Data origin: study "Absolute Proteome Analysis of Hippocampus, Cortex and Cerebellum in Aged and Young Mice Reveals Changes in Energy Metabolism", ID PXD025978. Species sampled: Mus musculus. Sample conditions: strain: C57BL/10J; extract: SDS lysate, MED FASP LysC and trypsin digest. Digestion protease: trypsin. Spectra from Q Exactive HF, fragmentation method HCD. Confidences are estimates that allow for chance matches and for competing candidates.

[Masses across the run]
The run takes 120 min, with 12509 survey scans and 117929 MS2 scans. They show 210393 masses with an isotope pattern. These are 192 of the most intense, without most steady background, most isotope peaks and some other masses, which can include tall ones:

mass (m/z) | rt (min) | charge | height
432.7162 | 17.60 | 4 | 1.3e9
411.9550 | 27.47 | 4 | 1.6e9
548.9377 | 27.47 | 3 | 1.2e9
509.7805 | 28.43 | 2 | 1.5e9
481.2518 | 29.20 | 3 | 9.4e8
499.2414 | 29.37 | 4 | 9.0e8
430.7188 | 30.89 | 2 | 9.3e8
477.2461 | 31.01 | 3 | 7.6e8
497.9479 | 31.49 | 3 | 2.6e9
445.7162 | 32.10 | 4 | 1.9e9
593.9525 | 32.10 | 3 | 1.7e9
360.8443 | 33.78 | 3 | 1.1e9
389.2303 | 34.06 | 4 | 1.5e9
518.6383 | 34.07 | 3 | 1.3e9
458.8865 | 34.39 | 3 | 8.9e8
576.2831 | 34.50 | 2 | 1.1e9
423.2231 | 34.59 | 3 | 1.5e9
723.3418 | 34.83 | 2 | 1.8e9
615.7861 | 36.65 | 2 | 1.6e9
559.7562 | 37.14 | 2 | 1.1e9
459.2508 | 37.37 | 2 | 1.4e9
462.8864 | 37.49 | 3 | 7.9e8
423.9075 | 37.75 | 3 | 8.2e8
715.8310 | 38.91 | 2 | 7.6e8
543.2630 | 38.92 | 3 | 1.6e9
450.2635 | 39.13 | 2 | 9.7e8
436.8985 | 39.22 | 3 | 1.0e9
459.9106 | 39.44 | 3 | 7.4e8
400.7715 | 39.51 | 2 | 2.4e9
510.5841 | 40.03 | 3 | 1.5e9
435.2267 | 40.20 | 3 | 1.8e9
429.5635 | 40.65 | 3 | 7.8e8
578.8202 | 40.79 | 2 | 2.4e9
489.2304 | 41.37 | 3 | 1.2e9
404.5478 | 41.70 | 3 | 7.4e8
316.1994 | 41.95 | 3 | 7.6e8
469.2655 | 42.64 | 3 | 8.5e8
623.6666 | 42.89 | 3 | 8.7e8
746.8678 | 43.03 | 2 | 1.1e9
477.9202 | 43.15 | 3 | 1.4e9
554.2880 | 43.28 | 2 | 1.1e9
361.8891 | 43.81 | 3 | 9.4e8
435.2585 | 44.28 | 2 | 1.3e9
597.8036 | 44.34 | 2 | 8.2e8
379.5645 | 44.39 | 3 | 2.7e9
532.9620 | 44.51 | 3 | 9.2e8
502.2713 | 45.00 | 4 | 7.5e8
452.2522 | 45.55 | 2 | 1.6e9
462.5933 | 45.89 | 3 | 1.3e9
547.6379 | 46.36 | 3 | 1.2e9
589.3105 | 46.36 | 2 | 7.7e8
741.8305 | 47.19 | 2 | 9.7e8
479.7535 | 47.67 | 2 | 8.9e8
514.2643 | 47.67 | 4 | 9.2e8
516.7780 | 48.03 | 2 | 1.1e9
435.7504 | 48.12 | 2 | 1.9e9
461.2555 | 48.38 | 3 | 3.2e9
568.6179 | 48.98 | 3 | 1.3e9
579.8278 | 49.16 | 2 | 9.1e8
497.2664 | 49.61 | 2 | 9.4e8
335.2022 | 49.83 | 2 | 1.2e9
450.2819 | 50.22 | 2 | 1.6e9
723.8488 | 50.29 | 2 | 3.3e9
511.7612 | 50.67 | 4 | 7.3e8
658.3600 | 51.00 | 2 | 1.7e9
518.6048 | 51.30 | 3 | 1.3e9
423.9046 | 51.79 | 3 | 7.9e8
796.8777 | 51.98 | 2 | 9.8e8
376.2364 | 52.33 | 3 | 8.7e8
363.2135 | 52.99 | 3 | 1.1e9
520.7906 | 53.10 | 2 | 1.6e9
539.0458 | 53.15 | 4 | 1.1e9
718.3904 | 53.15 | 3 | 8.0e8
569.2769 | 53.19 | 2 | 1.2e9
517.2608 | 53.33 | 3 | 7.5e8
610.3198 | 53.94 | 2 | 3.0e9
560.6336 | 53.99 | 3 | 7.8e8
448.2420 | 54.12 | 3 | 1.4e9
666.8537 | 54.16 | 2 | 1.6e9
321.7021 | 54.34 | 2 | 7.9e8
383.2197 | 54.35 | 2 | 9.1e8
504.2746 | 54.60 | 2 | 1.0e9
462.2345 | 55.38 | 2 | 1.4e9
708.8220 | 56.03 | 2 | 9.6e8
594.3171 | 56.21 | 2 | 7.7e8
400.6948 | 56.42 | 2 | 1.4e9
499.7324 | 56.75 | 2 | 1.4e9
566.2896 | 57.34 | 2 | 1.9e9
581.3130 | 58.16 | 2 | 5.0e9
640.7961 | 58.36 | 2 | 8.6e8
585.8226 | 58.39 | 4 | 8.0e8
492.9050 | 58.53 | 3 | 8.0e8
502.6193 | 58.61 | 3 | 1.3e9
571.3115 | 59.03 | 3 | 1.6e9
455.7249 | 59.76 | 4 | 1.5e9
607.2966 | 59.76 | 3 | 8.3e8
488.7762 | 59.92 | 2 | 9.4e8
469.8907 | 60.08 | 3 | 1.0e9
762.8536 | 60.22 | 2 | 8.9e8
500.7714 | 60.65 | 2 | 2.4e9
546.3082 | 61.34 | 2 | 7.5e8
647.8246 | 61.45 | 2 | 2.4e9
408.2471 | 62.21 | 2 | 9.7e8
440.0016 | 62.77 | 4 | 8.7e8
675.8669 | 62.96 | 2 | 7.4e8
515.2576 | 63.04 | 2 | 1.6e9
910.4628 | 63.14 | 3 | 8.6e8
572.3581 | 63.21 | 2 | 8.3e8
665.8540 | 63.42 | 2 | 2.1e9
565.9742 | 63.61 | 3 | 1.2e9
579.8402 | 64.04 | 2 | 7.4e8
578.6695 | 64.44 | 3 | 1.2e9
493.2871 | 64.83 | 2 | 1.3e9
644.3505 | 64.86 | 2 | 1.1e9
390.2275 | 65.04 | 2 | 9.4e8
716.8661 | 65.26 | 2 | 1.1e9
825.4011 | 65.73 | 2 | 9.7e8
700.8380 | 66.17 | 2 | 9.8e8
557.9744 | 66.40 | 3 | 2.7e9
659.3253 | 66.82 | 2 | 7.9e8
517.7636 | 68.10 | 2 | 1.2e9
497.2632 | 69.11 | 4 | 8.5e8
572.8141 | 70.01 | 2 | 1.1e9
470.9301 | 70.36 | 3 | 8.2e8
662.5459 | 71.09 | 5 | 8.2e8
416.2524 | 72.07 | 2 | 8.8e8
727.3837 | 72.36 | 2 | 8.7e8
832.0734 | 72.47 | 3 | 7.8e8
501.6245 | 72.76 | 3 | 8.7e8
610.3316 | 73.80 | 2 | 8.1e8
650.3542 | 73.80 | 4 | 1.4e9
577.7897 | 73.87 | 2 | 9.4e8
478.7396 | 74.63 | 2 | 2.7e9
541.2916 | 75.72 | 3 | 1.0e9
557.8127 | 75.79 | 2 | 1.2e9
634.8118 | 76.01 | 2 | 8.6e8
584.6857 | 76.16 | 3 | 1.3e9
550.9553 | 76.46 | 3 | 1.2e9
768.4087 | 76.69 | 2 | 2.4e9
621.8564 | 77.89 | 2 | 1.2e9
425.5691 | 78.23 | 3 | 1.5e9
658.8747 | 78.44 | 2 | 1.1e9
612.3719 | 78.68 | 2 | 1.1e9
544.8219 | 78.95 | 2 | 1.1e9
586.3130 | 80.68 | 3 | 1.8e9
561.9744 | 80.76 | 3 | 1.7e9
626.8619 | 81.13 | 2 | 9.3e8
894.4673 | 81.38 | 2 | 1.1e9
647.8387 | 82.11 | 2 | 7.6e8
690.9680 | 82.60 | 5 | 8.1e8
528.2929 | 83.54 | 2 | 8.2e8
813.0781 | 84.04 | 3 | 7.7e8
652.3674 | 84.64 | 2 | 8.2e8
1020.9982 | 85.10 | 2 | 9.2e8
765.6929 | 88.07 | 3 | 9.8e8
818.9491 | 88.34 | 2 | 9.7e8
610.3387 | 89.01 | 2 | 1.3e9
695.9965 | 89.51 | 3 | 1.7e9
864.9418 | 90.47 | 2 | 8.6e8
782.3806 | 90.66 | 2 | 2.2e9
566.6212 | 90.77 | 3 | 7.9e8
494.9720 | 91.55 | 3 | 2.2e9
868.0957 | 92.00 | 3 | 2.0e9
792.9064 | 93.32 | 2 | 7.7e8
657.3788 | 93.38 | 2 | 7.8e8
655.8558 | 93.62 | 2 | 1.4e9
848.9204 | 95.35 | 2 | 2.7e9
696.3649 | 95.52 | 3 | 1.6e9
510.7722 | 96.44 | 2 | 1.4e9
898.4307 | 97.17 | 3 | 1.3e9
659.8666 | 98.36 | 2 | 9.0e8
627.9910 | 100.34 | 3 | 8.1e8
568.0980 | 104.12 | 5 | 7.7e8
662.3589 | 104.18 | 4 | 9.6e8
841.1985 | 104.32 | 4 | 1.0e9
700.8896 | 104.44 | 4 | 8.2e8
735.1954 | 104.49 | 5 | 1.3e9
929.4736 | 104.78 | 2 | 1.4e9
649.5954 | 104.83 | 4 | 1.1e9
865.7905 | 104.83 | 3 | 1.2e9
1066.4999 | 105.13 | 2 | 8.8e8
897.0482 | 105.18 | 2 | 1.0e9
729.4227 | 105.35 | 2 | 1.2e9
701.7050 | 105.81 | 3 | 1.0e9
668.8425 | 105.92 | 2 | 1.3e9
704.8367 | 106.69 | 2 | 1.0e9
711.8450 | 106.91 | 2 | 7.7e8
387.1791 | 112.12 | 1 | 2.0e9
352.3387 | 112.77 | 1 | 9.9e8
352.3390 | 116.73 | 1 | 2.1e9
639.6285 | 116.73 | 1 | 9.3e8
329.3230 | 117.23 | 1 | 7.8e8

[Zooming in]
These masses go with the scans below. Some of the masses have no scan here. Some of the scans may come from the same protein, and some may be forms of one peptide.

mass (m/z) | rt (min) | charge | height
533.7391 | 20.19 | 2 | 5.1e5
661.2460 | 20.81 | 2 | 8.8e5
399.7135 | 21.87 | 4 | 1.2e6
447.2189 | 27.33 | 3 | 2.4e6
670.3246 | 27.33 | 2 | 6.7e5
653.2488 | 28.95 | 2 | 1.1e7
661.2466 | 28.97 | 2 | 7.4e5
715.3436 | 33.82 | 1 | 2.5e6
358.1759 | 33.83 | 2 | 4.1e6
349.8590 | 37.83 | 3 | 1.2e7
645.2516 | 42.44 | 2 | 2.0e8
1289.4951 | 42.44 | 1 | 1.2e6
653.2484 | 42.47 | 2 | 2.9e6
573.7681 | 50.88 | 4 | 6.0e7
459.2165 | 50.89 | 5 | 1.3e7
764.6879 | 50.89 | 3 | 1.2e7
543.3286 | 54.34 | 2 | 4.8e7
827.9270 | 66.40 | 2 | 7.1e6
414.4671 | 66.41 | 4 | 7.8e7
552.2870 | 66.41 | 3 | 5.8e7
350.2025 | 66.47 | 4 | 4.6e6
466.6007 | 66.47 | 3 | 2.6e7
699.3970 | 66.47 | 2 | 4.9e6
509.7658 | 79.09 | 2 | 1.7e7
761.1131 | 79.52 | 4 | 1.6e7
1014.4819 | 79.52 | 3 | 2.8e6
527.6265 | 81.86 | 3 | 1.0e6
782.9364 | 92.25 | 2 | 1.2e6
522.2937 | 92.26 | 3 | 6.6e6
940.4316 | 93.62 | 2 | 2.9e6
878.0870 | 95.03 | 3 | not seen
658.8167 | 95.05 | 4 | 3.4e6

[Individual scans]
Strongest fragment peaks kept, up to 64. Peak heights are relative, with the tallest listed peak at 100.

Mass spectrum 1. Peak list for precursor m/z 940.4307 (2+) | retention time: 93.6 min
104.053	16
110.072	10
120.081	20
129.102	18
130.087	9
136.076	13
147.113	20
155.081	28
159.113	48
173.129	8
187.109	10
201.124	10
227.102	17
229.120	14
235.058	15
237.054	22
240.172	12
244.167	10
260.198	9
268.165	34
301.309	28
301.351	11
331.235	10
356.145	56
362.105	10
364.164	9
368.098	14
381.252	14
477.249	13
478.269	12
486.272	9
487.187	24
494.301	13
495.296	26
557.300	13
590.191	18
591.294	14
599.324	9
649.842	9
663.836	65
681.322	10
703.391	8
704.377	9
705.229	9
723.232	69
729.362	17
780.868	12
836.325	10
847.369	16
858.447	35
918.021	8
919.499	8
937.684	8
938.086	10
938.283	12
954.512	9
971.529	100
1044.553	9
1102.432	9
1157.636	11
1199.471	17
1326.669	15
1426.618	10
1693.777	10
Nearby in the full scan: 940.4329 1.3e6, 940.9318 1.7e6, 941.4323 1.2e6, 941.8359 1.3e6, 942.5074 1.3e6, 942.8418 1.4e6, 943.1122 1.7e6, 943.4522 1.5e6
Fragment annotation:
mz,ion
237.054,y2 +CD
368.098,y3 +M
723.232,y6 +PEE
836.325,y7 +I
1102.432,y9 +HE
1199.471,y10 +P
1426.618,y12 +LN
1693.777,y15 +PGI
847.369,y15 2+
187.109,b2 +SV
1044.553,b10
1157.636,b11 +I
705.229,y6-H2O
159.113,a2
268.165,int(PGI)
356.145,int(PEE)
364.164,int(PHE)
381.252,int(PGIL)
477.249,int(PHEI)
487.187,int(PEEM)
495.296,int(PGILN)
104.053,M immonium
110.072,H immonium
Hits: {"SVPGILNPHEIPEEMCD": 0.99}
Source protein: Exportin-1 (Xpo1, Q6P5F9)

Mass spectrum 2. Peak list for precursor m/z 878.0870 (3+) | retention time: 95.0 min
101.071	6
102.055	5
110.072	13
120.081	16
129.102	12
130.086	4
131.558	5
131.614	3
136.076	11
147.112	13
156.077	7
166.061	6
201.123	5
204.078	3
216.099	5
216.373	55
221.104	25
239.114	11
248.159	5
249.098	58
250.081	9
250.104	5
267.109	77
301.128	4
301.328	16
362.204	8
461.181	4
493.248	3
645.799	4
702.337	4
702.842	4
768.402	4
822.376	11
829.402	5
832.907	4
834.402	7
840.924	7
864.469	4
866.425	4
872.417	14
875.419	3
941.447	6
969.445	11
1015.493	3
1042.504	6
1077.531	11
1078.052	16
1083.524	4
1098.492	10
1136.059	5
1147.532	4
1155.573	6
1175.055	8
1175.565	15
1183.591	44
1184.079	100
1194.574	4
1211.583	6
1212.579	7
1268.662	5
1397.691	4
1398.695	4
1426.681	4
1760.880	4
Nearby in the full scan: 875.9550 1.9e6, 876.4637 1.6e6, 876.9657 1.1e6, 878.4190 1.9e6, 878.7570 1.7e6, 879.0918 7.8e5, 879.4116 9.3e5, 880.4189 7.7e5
Fragment annotation:
mz,ion
147.112,y1 +K
248.159,y2 +T
362.204,y3 +N
493.248,y4 +M
822.376,y7 +SQN
969.445,y8 +F
1098.492,y9 +E
1211.583,y10 +L
1077.531,y18 2+
1183.591,y20 2+ +PD
267.109,b2 +EH
129.102,y1-H2O
130.086,y1-NH3
1175.055,y20-NH3 2+
249.098,b2-H2O
461.181,b4-H2O
645.799,b11-H2O 2+
702.337,b12-H2O 2+
702.842,b12-NH3 2+
102.055,a1
239.114,a2
872.417,p-NH3 3+
216.099,int(SQ)
101.071,Q immonium
110.072,H immonium
120.081,F immonium
1175.565,y20-NH3 2+ M+1
1212.579,y10 M+1
Hits: {"EHPDAWTRVDTILEFSQNMNTK": 0.90}
Source protein: Exportin-1 (Xpo1, Q6P5F9)

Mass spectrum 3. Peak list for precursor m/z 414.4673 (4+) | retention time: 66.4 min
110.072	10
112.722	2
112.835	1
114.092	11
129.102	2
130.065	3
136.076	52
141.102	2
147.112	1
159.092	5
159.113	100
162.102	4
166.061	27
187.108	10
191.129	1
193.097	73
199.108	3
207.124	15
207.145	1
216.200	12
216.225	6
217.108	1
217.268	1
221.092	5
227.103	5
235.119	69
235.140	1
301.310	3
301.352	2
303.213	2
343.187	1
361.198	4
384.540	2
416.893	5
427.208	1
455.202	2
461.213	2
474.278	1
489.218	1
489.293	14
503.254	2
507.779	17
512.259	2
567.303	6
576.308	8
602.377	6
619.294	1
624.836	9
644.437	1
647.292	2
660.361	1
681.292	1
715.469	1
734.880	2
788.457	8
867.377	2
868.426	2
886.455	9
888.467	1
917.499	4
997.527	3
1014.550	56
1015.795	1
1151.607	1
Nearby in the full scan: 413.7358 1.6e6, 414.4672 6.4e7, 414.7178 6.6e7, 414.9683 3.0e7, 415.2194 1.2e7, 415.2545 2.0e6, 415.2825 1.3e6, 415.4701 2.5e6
Fragment annotation:
mz,ion
147.112,y1 +K
303.213,y2 +R
489.293,y3 +W
602.377,y4 +I
788.457,y5 +W
917.499,y6 +E
1014.550,y7 +P
507.779,y7 2+
1151.607,y8 +H
576.308,y8 2+
384.540,y8 3+
624.836,y9 2+ +P
416.893,y9 3+
734.880,y11 2+ +GY
187.108,b2 +SV
129.102,y1-H2O
997.527,y7-NH3
567.303,y8-H2O 2+
159.113,a2
193.097,int(GY-CO)
199.108,int(PE-CO)
207.124,int(PH-CO)
221.092,int(GY)
227.103,int(PE)
235.119,int(PH)
343.187,int(WR)
455.202,int(GYPH)
461.213,int(PHPE)
647.292,int(PHPEW)
110.072,H immonium
136.076,Y immonium
159.092,W immonium
Hits: {"SVGYPHPEWIWRK": 0.99}
Source protein: Neuroplastin (Nptn, P97300)

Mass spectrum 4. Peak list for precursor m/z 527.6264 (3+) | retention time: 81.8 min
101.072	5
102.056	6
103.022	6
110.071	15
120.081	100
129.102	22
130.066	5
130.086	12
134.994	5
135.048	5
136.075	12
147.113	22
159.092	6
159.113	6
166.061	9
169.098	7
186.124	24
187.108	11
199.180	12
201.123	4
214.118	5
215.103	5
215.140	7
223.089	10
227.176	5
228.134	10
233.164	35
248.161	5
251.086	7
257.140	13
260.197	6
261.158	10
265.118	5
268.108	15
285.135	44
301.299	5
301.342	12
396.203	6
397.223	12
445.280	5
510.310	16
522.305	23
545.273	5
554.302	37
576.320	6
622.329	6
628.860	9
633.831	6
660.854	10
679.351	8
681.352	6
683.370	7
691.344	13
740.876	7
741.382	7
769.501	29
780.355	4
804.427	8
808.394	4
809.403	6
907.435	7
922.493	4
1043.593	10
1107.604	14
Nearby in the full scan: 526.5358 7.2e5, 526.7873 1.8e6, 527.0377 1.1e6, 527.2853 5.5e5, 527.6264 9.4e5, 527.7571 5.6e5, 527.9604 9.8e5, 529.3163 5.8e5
Fragment annotation:
mz,ion
147.113,y1 +K
260.197,y2 +L
1107.604,y9
554.302,y9 2+
660.854,y11 2+ +NV
261.158,b2 +FL
129.102,y1-H2O
130.086,y1-NH3
215.140,y4-NH3 2+
1043.593,y9-CH4SO
522.305,y9-CH4SO 2+
628.860,y11-CH4SO 2+
233.164,a2
120.081,F immonium
Hits: {"FLNVPM[Oxidation]FRNVSLK": 0.90}
Source protein: Exportin-1 (Xpo1, Q6P5F9)

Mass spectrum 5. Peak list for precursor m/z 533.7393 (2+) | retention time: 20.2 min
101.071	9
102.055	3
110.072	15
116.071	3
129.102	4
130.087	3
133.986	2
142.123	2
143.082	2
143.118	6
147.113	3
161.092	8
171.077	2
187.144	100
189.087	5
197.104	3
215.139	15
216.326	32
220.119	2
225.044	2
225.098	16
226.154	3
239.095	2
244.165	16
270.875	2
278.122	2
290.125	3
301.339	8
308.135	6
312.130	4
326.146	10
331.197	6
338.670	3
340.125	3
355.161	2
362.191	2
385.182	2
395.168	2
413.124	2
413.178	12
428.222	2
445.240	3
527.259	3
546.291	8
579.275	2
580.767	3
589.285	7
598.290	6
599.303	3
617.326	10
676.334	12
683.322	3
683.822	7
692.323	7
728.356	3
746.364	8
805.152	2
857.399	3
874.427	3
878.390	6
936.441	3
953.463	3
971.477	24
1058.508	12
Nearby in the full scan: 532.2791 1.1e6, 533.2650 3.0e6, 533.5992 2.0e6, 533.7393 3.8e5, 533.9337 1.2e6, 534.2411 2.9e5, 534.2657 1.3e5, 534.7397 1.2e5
Fragment annotation:
mz,ion
147.113,y1 +K
579.275,y5
676.334,y6 +P
338.670,y6 2+
878.390,y8 +SD
189.087,b2 +TS
129.102,y1-H2O
130.087,y1-NH3
171.077,b2-H2O
161.092,a2
102.055,E immonium
Hits: {"TSSDPTCVEK": 0.90}
Source protein: Exportin-1 (Xpo1, Q6P5F9)

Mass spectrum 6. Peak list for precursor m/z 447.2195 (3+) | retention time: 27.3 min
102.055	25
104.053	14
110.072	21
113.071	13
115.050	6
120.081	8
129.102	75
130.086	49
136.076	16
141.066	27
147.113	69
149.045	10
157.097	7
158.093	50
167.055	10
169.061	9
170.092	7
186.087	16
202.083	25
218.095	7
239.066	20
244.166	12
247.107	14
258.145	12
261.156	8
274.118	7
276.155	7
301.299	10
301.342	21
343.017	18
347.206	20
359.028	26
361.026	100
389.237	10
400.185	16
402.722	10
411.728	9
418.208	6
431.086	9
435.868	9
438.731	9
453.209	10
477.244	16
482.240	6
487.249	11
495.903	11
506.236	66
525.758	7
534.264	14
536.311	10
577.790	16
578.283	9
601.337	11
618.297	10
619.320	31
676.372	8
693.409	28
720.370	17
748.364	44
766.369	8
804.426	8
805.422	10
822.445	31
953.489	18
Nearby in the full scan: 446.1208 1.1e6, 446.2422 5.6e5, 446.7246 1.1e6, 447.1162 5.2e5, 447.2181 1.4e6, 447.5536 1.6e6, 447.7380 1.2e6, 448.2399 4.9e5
Fragment annotation:
mz,ion
147.113,y1 +K
261.156,y2 +N
693.409,y5 +YRI
347.206,y5 2+
822.445,y6 +E
411.728,y6 2+
953.489,y7 +M
477.244,y7 2+
534.264,y8 2+ +N
577.790,y9 2+ +S
186.087,b2 +NA
129.102,y1-H2O
130.086,y1-NH3
676.372,y5-NH3
804.426,y6-H2O
805.422,y6-NH3
402.722,y6-H2O 2+
525.758,y8-NH3 2+
169.061,b2-NH3
158.093,a2
102.055,E immonium
104.053,M immonium
136.076,Y immonium
Hits: {"NASNMEYRINK": 0.99}
Source protein: Neuroplastin (Nptn, P97300)

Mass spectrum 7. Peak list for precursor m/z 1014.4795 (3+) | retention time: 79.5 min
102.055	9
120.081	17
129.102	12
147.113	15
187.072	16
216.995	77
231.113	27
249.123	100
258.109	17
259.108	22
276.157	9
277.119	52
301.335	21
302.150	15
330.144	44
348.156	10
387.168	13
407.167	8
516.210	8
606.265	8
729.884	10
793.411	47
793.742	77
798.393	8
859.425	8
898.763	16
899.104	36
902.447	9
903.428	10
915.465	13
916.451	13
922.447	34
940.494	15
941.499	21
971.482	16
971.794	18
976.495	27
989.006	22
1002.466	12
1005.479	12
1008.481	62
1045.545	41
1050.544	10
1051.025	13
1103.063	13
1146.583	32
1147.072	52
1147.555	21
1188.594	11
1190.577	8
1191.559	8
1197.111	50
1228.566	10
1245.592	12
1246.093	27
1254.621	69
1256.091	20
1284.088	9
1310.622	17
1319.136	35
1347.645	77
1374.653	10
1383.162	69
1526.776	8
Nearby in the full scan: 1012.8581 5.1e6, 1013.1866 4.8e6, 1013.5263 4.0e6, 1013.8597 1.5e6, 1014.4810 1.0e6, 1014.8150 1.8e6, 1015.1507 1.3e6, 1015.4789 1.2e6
Fragment annotation:
mz,ion
147.113,y1 +K
276.157,y2 +E
729.884,y12 2+
915.465,y15 2+ +LEE
989.006,y16 2+ +F
1045.545,y17 2+ +L
1103.063,y18 2+ +D
1146.583,y19 2+ +S
1197.111,y20 2+ +T
1254.621,y21 2+ +D
1347.645,y23 2+ +GE
898.763,y23 3+
1383.162,y24 2+ +A
922.447,y24 3+
277.119,b2 +EF
348.156,b3 +A
1319.136,b23 2+
129.102,y1-H2O
1188.594,y20-NH3 2+
1245.592,y21-H2O 2+
259.108,b2-H2O
330.144,b3-H2O
387.168,b4-H2O
516.210,b5-H2O
1246.093,b22-H2O 2+
1310.622,b23-NH3 2+
1374.653,b24-H2O 2+
102.055,a1
249.123,a2
1008.481,p-H2O 3+
187.072,int(GE)
258.109,int(QE)
120.081,F immonium
899.104,y23 3+ M+1
Hits: {"EFAGEDTSDLFLEERETALRQAQEEK": 0.99}
Source protein: Exportin-1 (Xpo1, Q6P5F9)

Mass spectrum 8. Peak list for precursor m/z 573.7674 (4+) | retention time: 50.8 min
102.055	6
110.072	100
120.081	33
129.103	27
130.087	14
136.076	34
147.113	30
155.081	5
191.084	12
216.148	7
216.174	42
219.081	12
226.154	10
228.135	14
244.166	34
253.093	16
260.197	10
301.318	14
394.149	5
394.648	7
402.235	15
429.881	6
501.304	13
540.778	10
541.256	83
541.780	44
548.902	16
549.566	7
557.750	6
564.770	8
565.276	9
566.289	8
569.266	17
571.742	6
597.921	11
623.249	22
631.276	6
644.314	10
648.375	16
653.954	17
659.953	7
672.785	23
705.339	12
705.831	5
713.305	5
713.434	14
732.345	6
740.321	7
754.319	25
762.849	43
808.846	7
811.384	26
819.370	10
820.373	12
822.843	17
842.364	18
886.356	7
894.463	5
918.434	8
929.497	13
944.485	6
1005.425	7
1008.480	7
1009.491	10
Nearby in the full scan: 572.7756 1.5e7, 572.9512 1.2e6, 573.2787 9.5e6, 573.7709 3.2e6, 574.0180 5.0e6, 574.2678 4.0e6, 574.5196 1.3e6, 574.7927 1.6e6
Fragment annotation:
mz,ion
147.113,y1 +K
244.166,y2 +P
402.235,y4 +SA
501.304,y5 +V
648.375,y6 +F
644.314,y11 2+
429.881,y11 3+
732.345,y19 3+
569.266,b5
842.364,b8 +SGE
1005.425,b9 +Y
571.742,b10 2+ +H
623.249,b11 2+ +C
672.785,b12 2+ +V
754.319,b13 2+ +Y
822.843,b14 2+ +H
548.902,b14 3+
597.921,b15 3+ +F
659.953,b17 3+ +VS
129.103,y1-H2O
130.087,y1-NH3
226.154,y2-H2O
102.055,E immonium
110.072,H immonium
120.081,F immonium
136.076,Y immonium
Hits: {"PRAEDSGEYHCVYHFVSAPK": 0.99}
Source protein: Neuroplastin (Nptn, P97300)

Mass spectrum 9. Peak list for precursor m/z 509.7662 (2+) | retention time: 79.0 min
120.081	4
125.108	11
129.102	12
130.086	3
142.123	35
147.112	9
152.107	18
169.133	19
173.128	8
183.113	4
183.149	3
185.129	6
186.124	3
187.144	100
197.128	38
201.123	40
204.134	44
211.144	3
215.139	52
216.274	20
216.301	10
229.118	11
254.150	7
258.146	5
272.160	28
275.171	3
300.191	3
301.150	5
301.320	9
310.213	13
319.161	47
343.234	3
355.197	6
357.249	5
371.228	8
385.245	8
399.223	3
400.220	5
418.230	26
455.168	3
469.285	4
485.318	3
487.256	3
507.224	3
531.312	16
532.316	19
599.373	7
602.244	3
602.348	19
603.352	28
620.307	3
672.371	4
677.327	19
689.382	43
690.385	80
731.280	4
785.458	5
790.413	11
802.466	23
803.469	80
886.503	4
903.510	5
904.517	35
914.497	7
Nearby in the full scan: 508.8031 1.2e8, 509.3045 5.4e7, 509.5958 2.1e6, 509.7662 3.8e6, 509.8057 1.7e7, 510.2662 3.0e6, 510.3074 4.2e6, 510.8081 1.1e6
Fragment annotation:
mz,ion
147.112,y1 +K
275.171,y2 +Q
507.224,y4 +CE
620.307,y5 +L
677.327,y6 +G
790.413,y7 +L
229.118,b2 +DL
399.223,b4 +LG
129.102,y1-H2O
130.086,y1-NH3
258.146,y2-NH3
201.123,a2
371.228,a4
Hits: {"DLLGLCEQK": 0.90}
Source protein: Exportin-1 (Xpo1, Q6P5F9)
Likely interfering peptide: LTLSALVDGK (2+, m/z 508.80): y2 204.134, b2 215.139, y3 319.161, y4 418.230, y5 531.312, b6 599.373, y6 602.348, y7 689.382, y8 802.466, y9 903.510

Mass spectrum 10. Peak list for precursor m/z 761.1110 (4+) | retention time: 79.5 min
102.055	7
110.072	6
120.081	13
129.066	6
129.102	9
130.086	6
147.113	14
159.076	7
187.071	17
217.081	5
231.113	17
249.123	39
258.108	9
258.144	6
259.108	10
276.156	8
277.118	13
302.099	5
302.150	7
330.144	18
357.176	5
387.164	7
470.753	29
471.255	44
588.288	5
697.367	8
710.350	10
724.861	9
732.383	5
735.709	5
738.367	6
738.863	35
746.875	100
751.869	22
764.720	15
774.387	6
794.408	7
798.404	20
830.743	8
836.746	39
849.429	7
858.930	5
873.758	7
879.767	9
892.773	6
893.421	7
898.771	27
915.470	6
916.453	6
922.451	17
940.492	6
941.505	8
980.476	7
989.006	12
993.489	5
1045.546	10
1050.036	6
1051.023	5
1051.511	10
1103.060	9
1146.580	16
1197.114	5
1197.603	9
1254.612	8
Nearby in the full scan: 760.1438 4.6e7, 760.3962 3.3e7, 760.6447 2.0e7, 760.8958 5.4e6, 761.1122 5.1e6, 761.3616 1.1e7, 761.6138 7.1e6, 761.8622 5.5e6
Same neutral mass as scan 7, at another charge and at about the same time. Shared peaks include that scan's y16 2+, y17 2+, y18 2+, y19 2+, y20 2+, y21 2+, y23 3+ and y24 3+.
Fragment annotation:
mz,ion
147.113,y1 +K
276.156,y2 +E
794.408,y13 2+
858.930,y14 2+ +E
915.470,y15 2+ +L
989.006,y16 2+ +F
1045.546,y17 2+ +L
697.367,y17 3+
1103.060,y18 2+ +D
735.709,y18 3+
1146.580,y19 2+ +S
764.720,y19 3+
1197.114,y20 2+ +T
798.404,y20 3+
1254.612,y21 2+ +D
836.746,y21 3+
898.771,y23 3+ +GE
922.451,y24 3+ +A
277.118,b2 +EF
129.102,y1-H2O
130.086,y1-NH3
258.144,y2-H2O
259.108,b2-H2O
330.144,b3-H2O
387.164,b4-H2O
102.055,a1
249.123,a2
129.066,int(AG)
217.081,int(DT)
258.108,int(QE)
302.099,int(GED)
120.081,F immonium
Hits: {"EFAGEDTSDLFLEERETALRQAQEEK": 0.99}
Source protein: Exportin-1 (Xpo1, Q6P5F9)
Likely interfering peptide: ADIGIAMGISGSDVSK (2+, m/z 760.89): b2 187.071, b4 357.176, y9 849.429, y10 980.476, y11 1051.511

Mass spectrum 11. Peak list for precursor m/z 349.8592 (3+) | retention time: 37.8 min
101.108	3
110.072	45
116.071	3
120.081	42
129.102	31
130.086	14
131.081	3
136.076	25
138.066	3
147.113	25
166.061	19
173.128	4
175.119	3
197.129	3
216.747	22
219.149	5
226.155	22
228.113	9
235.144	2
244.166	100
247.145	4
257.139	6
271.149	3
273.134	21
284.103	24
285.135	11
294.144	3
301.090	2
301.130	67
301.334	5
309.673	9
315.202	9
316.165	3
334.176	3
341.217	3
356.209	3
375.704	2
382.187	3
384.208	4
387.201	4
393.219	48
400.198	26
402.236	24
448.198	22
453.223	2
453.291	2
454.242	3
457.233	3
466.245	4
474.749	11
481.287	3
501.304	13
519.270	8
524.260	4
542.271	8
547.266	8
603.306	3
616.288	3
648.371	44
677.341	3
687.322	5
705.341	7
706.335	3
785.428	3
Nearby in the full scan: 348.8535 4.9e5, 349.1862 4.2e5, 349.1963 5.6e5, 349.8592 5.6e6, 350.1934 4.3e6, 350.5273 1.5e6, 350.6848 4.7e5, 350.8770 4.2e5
Compared with scan 8, the neutral mass is about 1244.48 Da lighter. Recurring here: that scan's y1, y2, y4, y5 and y6.
Fragment annotation:
mz,ion
147.113,y1 +K
244.166,y2 +P
315.202,y3 +A
402.236,y4 +S
501.304,y5 +V
648.371,y6 +F
785.428,y7 +H
393.219,y7 2+
474.749,y8 2+ +Y
400.198,b3 +VYH
547.266,b4 +F
129.102,y1-H2O
130.086,y1-NH3
226.155,y2-H2O
382.187,b3-H2O
235.144,a2
519.270,a4
219.149,int(FV-CO)
247.145,int(FV)
257.139,int(HF-CO)
273.134,int(YH-CO)
285.135,int(HF)
301.130,int(YH)
316.165,int(FVS-H2O)
334.176,int(FVS)
448.198,int(YHF)
101.108,K immonium
110.072,H immonium
120.081,F immonium
136.076,Y immonium
Hits: {"VYHFVSAPK": 0.99}
Source protein: Neuroplastin (Nptn, P97300)

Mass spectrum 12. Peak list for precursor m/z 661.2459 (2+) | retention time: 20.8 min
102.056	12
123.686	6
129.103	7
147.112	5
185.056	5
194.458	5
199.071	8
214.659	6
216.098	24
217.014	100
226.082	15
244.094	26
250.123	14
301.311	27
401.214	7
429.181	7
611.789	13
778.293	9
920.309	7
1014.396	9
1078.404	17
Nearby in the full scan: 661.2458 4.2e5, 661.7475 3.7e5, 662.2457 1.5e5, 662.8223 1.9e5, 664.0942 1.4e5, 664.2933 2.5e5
Fragment annotation:
mz,ion
147.112,y1 +K
250.123,y2 +C
778.293,y6
1078.404,y9 +GQD
244.094,b2 +NE
429.181,b4 +GQ
129.103,y1-H2O
226.082,b2-H2O
216.098,a2
102.056,E immonium
Hits: {"NEGQDAM[Oxidation]M[Oxidation]YCK": 0.99}
Source protein: Neuroplastin (Nptn, P97300)

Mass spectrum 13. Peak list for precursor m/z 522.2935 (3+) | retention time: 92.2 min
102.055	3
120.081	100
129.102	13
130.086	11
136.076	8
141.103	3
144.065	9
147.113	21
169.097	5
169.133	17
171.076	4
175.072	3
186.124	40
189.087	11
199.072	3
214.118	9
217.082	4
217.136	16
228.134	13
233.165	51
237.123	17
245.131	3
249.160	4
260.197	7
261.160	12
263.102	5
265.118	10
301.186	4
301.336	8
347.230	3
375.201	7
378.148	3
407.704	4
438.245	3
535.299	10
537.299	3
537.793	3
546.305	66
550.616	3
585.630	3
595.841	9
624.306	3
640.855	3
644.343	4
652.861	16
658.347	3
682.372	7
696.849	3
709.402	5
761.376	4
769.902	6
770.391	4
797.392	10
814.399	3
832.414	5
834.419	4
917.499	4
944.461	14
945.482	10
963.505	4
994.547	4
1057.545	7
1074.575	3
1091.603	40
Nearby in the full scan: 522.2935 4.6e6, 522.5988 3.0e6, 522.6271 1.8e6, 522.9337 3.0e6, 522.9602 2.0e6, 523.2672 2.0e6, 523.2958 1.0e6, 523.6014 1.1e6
Against scan 4, the neutral mass is about 16.00 Da lighter. Shared peaks include scan 4's b2, y1 and y2. Moved by the same mass, divided by the ion's charge: that scan's y9 to 1091.603, y9 2+ to 546.305, y11 2+ to 652.861.
Fragment annotation:
mz,ion
147.113,y1 +K
260.197,y2 +L
347.230,y3 +S
994.547,y8
1091.603,y9 +P
546.305,y9 2+
595.841,y10 2+ +V
652.861,y11 2+ +N
709.402,y12 2+ +L
261.160,b2 +FL
375.201,b3 +N
129.102,y1-H2O
130.086,y1-NH3
1074.575,y9-NH3
537.299,y9-H2O 2+
537.793,y9-NH3 2+
233.165,a2
186.124,int(NV-CO)
214.118,int(NV)
228.134,int(LN)
120.081,F immonium
Hits: {"FLNVPMFRNVSLK": 0.99}
Source protein: Exportin-1 (Xpo1, Q6P5F9)

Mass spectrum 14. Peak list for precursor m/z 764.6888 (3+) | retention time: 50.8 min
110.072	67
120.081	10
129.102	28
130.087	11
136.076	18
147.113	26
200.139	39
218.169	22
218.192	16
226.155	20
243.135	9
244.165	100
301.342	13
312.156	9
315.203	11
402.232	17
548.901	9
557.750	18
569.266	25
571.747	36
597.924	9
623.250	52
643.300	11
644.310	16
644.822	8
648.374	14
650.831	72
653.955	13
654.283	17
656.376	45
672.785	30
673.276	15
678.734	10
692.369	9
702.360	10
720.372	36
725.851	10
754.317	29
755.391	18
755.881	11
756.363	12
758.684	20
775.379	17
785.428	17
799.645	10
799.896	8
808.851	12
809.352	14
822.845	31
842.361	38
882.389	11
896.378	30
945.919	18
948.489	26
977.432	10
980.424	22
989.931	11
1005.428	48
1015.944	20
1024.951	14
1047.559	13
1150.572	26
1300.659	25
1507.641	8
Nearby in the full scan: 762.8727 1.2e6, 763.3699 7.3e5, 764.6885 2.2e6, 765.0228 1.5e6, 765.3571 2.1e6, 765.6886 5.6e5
Same neutral mass as scan 8, in a different charge state and at about the same time. The peaks in common include scan 8's b12 2+, b13 2+, b14 2+, y1, y2, y4, y6 and y11 2+.
Fragment annotation:
mz,ion
147.113,y1 +K
244.165,y2 +P
315.203,y3 +A
402.232,y4 +S
648.374,y6 +FV
785.428,y7 +H
948.489,y8 +Y
1047.559,y9 +V
1150.572,y10 +C
644.310,y11 2+ +H
725.851,y12 2+ +Y
569.266,b5
842.361,b8 +SGE
1005.428,b9 +Y
571.747,b10 2+ +H
623.250,b11 2+ +C
672.785,b12 2+ +V
1507.641,b13 +Y
754.317,b13 2+
822.845,b14 2+ +H
896.378,b15 2+ +F
945.919,b16 2+ +V
1024.951,b18 2+ +SA
129.102,y1-H2O
130.087,y1-NH3
226.155,y2-H2O
980.424,b17-H2O 2+
1015.944,b18-H2O 2+
977.432,a9
758.684,p-H2O 3+
110.072,H immonium
120.081,F immonium
136.076,Y immonium
Hits: {"PRAEDSGEYHCVYHFVSAPK": 0.99}
Source protein: Neuroplastin (Nptn, P97300)

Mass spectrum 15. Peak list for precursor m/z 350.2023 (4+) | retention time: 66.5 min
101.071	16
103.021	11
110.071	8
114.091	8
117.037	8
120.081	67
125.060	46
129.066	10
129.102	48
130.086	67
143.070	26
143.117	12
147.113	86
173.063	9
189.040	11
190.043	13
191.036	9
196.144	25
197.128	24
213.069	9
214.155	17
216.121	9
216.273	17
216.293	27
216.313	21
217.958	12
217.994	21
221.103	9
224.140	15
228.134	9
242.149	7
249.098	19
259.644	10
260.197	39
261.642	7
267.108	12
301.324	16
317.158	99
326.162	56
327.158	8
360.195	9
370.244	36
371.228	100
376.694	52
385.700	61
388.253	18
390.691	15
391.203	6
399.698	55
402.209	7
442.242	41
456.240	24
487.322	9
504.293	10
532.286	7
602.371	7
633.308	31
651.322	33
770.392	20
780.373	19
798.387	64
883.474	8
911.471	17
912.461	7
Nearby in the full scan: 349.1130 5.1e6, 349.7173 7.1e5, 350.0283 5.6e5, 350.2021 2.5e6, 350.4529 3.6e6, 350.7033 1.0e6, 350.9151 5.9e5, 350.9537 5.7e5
Fragment annotation:
mz,ion
147.113,y1 +K
260.197,y2 +I
388.253,y3 +Q
487.322,y4 +V
267.108,b2 +EH
651.322,b5 +LRD
326.162,b5 2+
798.387,b6 +F
399.698,b6 2+
911.471,b7 +L
456.240,b7 2+
129.102,y1-H2O
130.086,y1-NH3
370.244,y3-H2O
371.228,y3-NH3
249.098,b2-H2O
259.644,b4-H2O 2+
633.308,b5-H2O
317.158,b5-H2O 2+
780.373,b6-H2O
390.691,b6-H2O 2+
770.392,a6
883.474,a7
214.155,int(QI-CO)
228.134,int(VQ)
242.149,int(QI)
532.286,int(LRDF)
101.071,Q immonium
110.071,H immonium
120.081,F immonium
Hits: {"EHLRDFLVQIK": 0.99}
Source protein: Exportin-1 (Xpo1, Q6P5F9)

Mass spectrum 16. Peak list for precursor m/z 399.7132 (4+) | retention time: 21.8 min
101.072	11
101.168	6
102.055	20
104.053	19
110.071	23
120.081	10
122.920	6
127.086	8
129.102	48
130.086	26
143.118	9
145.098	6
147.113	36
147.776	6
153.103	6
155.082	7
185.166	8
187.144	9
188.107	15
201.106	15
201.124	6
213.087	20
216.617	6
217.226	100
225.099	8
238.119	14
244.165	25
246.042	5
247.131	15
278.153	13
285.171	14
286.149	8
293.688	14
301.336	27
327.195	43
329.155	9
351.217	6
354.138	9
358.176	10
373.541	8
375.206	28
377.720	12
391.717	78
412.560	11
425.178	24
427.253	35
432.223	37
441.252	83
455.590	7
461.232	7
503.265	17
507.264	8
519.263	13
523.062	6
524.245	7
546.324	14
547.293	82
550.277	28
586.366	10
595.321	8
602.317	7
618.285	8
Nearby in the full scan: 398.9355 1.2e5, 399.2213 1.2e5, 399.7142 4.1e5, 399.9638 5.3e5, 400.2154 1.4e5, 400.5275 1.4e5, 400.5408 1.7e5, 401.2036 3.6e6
Fragment annotation:
mz,ion
147.113,y1 +K
278.153,y2 +M
375.206,y3 +P
188.107,y3 2+
432.223,y4 +G
216.617,y4 2+
503.265,y5 +A
618.285,y6 +D
358.176,y7 2+ +P
147.776,b3 3+ +RKR
327.195,b5 2+ +PD
391.717,b6 2+ +E
441.252,b7 2+ +V
547.293,b9 2+ +PD
129.102,y1-H2O
130.086,y1-NH3
602.317,b11-H2O 2+
127.086,int(GP-CO)
155.082,int(GP)
213.087,int(PD)
102.055,E immonium
104.053,M immonium
Hits: {"RKRPDEVPDAGPMK": 0.99}
Source protein: a variant or close relative of Neuroplastin (Nptn, P97300)

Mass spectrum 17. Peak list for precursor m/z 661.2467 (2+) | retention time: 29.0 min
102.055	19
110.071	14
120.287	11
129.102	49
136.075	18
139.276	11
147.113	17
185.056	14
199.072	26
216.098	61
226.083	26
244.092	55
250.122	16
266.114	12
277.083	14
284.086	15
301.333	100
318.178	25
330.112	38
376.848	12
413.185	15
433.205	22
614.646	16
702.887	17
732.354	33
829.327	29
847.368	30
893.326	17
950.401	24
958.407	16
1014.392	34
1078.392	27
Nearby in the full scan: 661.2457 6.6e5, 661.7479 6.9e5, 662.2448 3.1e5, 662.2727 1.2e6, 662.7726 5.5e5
Same precursor as scan 12, but 8 min later. Recurring here: scan 12's b2, y1, y2 and y9.
Fragment annotation:
mz,ion
147.113,y1 +K
250.122,y2 +C
413.185,y3 +Y
893.326,y7
1078.392,y9 +GQ
244.092,b2 +NE
129.102,y1-H2O
829.327,y7-CH4SO
226.083,b2-H2O
284.086,b3-NH3
216.098,a2
102.055,E immonium
136.075,Y immonium
Hits: {"NEGQDAM[Oxidation]M[Oxidation]YCK": 0.99}
Source protein: Neuroplastin (Nptn, P97300)

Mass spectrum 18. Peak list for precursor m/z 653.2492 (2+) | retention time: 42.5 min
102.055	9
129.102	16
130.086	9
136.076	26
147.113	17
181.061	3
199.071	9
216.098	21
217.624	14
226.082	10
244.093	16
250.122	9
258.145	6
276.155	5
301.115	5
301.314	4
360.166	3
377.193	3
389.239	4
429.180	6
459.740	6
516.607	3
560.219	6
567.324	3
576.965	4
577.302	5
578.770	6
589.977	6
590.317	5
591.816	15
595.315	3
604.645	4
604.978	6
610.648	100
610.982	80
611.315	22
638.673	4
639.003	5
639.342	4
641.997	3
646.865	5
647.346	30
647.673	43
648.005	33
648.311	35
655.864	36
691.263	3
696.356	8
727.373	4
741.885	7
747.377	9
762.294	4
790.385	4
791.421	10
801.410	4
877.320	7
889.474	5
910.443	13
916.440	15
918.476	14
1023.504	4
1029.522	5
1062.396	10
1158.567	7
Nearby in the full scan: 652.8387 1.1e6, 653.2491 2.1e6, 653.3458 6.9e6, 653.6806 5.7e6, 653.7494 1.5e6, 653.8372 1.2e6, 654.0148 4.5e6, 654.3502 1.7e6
Against scan 12, the neutral mass is about 15.99 Da lighter. The peaks in common include that scan's b2, y1 and y2. Shifted by that mass: scan 12's y6 to 762.294, y9 to 1062.396.
Fragment annotation:
mz,ion
147.113,y1 +K
250.122,y2 +C
560.219,y4 +M[Oxidation]Y
691.263,y5 +M
762.294,y6 +A
877.320,y7 +D
1062.396,y9 +GQ
244.093,b2 +NE
301.115,b3 +G
129.102,y1-H2O
130.086,y1-NH3
226.082,b2-H2O
216.098,a2
102.055,E immonium
136.076,Y immonium
Hits: {"NEGQDAMM[Oxidation]YCK": 0.95}
Source protein: Neuroplastin (Nptn, P97300)

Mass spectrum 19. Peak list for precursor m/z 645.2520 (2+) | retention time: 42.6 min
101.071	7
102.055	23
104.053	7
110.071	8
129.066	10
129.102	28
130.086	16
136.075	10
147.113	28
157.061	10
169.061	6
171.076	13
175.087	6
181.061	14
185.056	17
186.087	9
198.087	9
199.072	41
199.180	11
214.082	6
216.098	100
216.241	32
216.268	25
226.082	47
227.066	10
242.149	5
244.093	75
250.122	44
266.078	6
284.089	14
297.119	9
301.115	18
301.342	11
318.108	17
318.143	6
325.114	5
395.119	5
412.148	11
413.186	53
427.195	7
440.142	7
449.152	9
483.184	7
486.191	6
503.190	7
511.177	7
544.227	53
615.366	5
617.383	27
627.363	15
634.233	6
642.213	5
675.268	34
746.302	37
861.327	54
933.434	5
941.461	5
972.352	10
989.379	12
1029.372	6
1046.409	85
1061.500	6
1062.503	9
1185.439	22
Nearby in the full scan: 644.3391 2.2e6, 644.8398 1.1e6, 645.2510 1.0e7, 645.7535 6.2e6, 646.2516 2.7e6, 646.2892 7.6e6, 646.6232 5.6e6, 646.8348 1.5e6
Against scan 18, the neutral mass is about 15.99 Da lighter. The peaks in common include that scan's b2, b3, y1 and y2. Shifted by that mass: scan 18's y4 to 544.227, y5 to 675.268, y6 to 746.302, y7 to 861.327, y9 to 1046.409.
Fragment annotation:
mz,ion
147.113,y1 +K
250.122,y2 +C
413.186,y3 +Y
544.227,y4 +M
675.268,y5 +M
746.302,y6 +A
861.327,y7 +D
989.379,y8 +Q
1046.409,y9 +G
244.093,b2 +NE
301.115,b3 +G
129.102,y1-H2O
130.086,y1-NH3
972.352,y8-NH3
486.191,y8-H2O 2+
226.082,b2-H2O
227.066,b2-NH3
284.089,b3-NH3
412.148,b4-NH3
216.098,a2
186.087,int(GQ)
449.152,int(DAMM)
101.071,Q immonium
102.055,E immonium
104.053,M immonium
136.075,Y immonium
Hits: {"NEGQDAMMYCK": 0.99}
Source protein: Neuroplastin (Nptn, P97300)

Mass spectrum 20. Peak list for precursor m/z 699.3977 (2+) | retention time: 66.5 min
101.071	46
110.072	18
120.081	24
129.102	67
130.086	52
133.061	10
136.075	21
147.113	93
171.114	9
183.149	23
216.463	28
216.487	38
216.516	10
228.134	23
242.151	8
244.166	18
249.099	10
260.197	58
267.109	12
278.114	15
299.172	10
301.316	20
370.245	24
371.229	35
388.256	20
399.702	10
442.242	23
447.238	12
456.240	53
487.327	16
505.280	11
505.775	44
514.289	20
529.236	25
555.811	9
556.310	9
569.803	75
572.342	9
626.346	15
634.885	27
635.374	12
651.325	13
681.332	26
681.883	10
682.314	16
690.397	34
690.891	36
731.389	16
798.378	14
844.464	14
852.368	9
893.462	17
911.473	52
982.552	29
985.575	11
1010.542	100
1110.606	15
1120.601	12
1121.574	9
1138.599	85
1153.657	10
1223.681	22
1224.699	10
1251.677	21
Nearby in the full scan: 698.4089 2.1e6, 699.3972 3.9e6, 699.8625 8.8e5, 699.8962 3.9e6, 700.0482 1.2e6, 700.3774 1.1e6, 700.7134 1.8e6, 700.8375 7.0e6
Same neutral mass as scan 15, in a different charge state and at about the same time. The peaks in common include scan 15's b5, b6 2+, b7, b7 2+, y1, y2, y3 and y4.
Fragment annotation:
mz,ion
147.113,y1 +K
260.197,y2 +I
388.256,y3 +Q
487.327,y4 +V
267.109,b2 +EH
651.325,b5 +LRD
399.702,b6 2+ +F
911.473,b7 +L
456.240,b7 2+
1010.542,b8 +V
505.775,b8 2+
1138.599,b9 +Q
569.803,b9 2+
1251.677,b10 +I
626.346,b10 2+
129.102,y1-H2O
130.086,y1-NH3
370.245,y3-H2O
371.229,y3-NH3
249.099,b2-H2O
893.462,b7-H2O
447.238,b7-H2O 2+
1120.601,b9-H2O
1121.574,b9-NH3
982.552,a8
1110.606,a9
690.397,p-H2O 2+
690.891,p-NH3 2+
228.134,int(VQ)
242.151,int(QI)
101.071,Q immonium
110.072,H immonium
120.081,F immonium
Hits: {"EHLRDFLVQIK": 0.99}
Source protein: Exportin-1 (Xpo1, Q6P5F9)

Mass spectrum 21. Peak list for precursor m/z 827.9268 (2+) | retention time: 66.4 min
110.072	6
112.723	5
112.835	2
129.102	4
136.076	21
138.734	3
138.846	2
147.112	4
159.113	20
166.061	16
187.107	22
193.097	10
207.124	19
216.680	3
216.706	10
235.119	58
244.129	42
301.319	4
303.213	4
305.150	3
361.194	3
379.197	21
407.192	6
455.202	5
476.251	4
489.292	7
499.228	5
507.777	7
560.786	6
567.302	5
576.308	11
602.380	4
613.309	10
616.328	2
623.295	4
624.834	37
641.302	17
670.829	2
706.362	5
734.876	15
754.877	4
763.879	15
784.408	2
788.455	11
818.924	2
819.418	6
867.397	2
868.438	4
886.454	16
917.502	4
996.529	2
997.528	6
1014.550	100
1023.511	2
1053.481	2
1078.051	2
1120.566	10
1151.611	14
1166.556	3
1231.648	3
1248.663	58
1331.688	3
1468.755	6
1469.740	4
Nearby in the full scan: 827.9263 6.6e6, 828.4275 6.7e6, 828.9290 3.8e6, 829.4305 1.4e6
Same neutral mass as scan 3, in a different charge state and at about the same time. The peaks in common include scan 3's y5, y6, y7, y7 2+, y8, y8 2+, y9 2+ and y11 2+.
Fragment annotation:
mz,ion
147.112,y1 +K
303.213,y2 +R
489.292,y3 +W
602.380,y4 +I
788.455,y5 +W
917.502,y6 +E
1014.550,y7 +P
507.777,y7 2+
1151.611,y8 +H
576.308,y8 2+
1248.663,y9 +P
624.834,y9 2+
706.362,y10 2+ +Y
1468.755,y11 +G
734.876,y11 2+
784.408,y12 2+ +V
187.107,b2 +SV
244.129,b3 +G
407.192,b4 +Y
641.302,b6 +PH
867.397,b8 +PE
1053.481,b9 +W
1166.556,b10 +I
754.877,b12 2+ +WR
129.102,y1-H2O
997.528,y7-NH3
567.302,y8-H2O 2+
623.295,b6-H2O
159.113,a2
379.197,a4
613.309,a6
818.924,p-H2O 2+
819.418,p-NH3 2+
207.124,int(PH-CO)
235.119,int(PH)
455.202,int(GYPH)
110.072,H immonium
136.076,Y immonium
Hits: {"SVGYPHPEWIWRK": 0.99}
Source protein: Neuroplastin (Nptn, P97300)

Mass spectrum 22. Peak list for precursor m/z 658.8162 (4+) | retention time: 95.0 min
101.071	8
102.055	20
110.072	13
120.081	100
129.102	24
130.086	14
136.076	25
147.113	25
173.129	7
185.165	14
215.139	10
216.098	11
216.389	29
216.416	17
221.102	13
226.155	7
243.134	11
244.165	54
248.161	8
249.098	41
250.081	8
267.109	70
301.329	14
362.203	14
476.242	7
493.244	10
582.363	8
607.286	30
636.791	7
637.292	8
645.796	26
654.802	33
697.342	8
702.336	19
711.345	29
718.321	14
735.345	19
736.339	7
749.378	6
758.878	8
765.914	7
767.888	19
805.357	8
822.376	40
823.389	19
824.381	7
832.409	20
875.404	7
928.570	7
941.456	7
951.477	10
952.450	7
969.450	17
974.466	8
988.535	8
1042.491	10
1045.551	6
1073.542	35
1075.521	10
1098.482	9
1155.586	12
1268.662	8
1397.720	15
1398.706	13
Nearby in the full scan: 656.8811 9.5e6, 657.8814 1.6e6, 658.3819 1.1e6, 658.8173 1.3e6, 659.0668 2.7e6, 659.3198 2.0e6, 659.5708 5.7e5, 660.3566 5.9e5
The same neutral mass as scan 2, at another charge and at about the same time. The peaks in common include that scan's b2, y1, y2, y3, y4, y7, y8 and y9.
Fragment annotation:
mz,ion
147.113,y1 +K
248.161,y2 +T
362.203,y3 +N
493.244,y4 +M
607.286,y5 +N
735.345,y6 +Q
822.376,y7 +S
969.450,y8 +F
1098.482,y9 +E
267.109,b2 +EH
654.802,b11 2+
711.345,b12 2+ +I
767.888,b13 2+ +L
832.409,b14 2+ +E
129.102,y1-H2O
130.086,y1-NH3
718.321,y6-NH3
805.357,y7-NH3
249.098,b2-H2O
645.796,b11-H2O 2+
702.336,b12-H2O 2+
758.878,b13-H2O 2+
102.055,a1
215.139,int(TI)
216.098,int(SQ)
243.134,int(LE)
101.071,Q immonium
110.072,H immonium
120.081,F immonium
Hits: {"EHPDAWTRVDTILEFSQNMNTK": 0.99}
Source protein: Exportin-1 (Xpo1, Q6P5F9)

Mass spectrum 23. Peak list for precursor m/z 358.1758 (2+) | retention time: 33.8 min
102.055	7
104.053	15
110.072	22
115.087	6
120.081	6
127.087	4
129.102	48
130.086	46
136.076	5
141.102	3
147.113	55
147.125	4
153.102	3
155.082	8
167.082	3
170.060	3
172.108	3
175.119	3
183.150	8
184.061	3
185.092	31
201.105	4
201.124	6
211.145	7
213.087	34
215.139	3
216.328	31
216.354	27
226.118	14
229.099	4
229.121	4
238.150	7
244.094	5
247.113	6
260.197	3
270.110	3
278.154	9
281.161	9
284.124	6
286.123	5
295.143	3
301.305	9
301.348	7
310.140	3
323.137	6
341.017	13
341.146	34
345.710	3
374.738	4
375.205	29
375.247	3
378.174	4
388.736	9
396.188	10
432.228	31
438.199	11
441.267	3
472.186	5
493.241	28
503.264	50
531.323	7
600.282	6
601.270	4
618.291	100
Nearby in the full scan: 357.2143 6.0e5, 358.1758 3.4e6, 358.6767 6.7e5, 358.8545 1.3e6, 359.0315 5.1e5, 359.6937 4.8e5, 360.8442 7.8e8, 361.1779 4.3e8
Compared with scan 16, this peptide measures about 880.49 Da lighter. Recurring here: scan 16's y1, y2, y3, y4, y5 and y6.
Fragment annotation:
mz,ion
147.113,y1 +K
278.154,y2 +M
375.205,y3 +P
432.228,y4 +G
503.264,y5 +A
618.291,y6 +D
213.087,b2 +PD
284.124,b3 +A
341.146,b4 +G
438.199,b5 +P
129.102,y1-H2O
130.086,y1-NH3
600.282,y6-H2O
601.270,y6-NH3
323.137,b4-H2O
185.092,a2
127.087,int(GP-CO)
155.082,int(GP)
201.105,int(PM-CO)
226.118,int(AGP)
229.099,int(PM)
244.094,int(DAG)
286.123,int(GPM)
104.053,M immonium
Hits: {"PDAGPMK": 0.99}
Source protein: a variant or close relative of Neuroplastin (Nptn, P97300)

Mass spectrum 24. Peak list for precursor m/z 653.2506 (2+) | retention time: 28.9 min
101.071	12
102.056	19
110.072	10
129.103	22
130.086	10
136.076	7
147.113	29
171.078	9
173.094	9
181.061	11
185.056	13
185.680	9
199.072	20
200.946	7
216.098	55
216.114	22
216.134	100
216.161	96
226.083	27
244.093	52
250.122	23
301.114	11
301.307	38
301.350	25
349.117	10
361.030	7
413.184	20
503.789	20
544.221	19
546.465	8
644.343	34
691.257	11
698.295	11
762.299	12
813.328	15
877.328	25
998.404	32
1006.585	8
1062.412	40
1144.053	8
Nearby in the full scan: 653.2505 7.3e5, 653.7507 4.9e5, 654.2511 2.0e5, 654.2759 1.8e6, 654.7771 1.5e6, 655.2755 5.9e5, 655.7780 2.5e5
The same precursor as scan 18, but 14 min earlier. A modification may sit on another residue here, which would move the fragments between the two sites. Recurring here: scan 18's b2, b3, y1, y2, y5, y6, y7 and y9.
Fragment annotation:
mz,ion
147.113,y1 +K
250.122,y2 +C
413.184,y3 +Y
544.221,y4 +M
691.257,y5 +M[Oxidation]
762.299,y6 +A
877.328,y7 +D
1062.412,y9 +GQ
244.093,b2 +NE
301.114,b3 +G
129.103,y1-H2O
130.086,y1-NH3
698.295,y6-CH4SO
813.328,y7-CH4SO
998.404,y9-CH4SO
226.083,b2-H2O
216.098,a2
101.071,Q immonium
102.056,E immonium
136.076,Y immonium
Hits: {"NEGQDAM[Oxidation]MYCK": 0.90, "NEGQDAMM[Oxidation]YCK": 0.10}
Source protein: Neuroplastin (Nptn, P97300)

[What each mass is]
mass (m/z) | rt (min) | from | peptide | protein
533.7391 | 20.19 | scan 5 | TSSDPTCVEK | Xpo1
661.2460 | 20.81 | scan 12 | NEGQDAM[Oxidation]M[Oxidation]YCK | Nptn
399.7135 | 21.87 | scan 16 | RKRPDEVPDAGPMK | a variant or close relative of Nptn
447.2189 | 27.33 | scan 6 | NASNMEYRINK | Nptn
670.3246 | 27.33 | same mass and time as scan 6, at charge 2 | NASNMEYRINK | Nptn
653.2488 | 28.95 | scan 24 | NEGQDAM[Oxidation]MYCK (site uncertain) | Nptn
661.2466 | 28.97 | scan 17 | NEGQDAM[Oxidation]M[Oxidation]YCK | Nptn
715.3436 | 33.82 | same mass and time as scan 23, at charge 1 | PDAGPMK | a variant or close relative of Nptn
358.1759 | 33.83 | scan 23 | PDAGPMK | a variant or close relative of Nptn
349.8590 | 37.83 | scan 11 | VYHFVSAPK | Nptn
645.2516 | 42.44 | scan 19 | NEGQDAMMYCK | Nptn
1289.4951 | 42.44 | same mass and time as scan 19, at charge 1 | NEGQDAMMYCK | Nptn
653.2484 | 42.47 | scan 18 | NEGQDAMM[Oxidation]YCK | Nptn
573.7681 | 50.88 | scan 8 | PRAEDSGEYHCVYHFVSAPK | Nptn
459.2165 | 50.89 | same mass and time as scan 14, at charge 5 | PRAEDSGEYHCVYHFVSAPK | Nptn
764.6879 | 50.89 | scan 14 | PRAEDSGEYHCVYHFVSAPK | Nptn
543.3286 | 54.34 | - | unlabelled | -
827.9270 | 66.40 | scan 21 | SVGYPHPEWIWRK | Nptn
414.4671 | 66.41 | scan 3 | SVGYPHPEWIWRK | Nptn
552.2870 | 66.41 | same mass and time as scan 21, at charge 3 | SVGYPHPEWIWRK | Nptn
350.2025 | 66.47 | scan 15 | EHLRDFLVQIK | Xpo1
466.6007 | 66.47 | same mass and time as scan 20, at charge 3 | EHLRDFLVQIK | Xpo1
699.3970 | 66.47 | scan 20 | EHLRDFLVQIK | Xpo1
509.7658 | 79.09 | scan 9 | DLLGLCEQK | Xpo1
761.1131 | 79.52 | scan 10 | EFAGEDTSDLFLEERETALRQAQEEK | Xpo1
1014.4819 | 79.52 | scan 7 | EFAGEDTSDLFLEERETALRQAQEEK | Xpo1
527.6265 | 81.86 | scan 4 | FLNVPM[Oxidation]FRNVSLK | Xpo1
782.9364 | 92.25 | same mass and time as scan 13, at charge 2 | FLNVPMFRNVSLK | Xpo1
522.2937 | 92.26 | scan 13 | FLNVPMFRNVSLK | Xpo1
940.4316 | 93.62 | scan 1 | SVPGILNPHEIPEEMCD | Xpo1
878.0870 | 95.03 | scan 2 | EHPDAWTRVDTILEFSQNMNTK | Xpo1
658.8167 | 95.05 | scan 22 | EHPDAWTRVDTILEFSQNMNTK | Xpo1

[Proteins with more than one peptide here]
- Scans 1, 2, 4, 5, 7, 9, 10, 13, 15, 20 and 22: 7 peptides of Exportin-1 (Xpo1, Q6P5F9). These scans cover residues 55-76, 113-122, 254-266, 523-531, 1013-1049 and 1055-1071 of its 1071 residues.
- Scans 3, 6, 8, 11, 12, 14, 16, 17, 18, 19, 21, 23 and 24: 7 peptides of Neuroplastin (Nptn, P97300) or of its close relatives.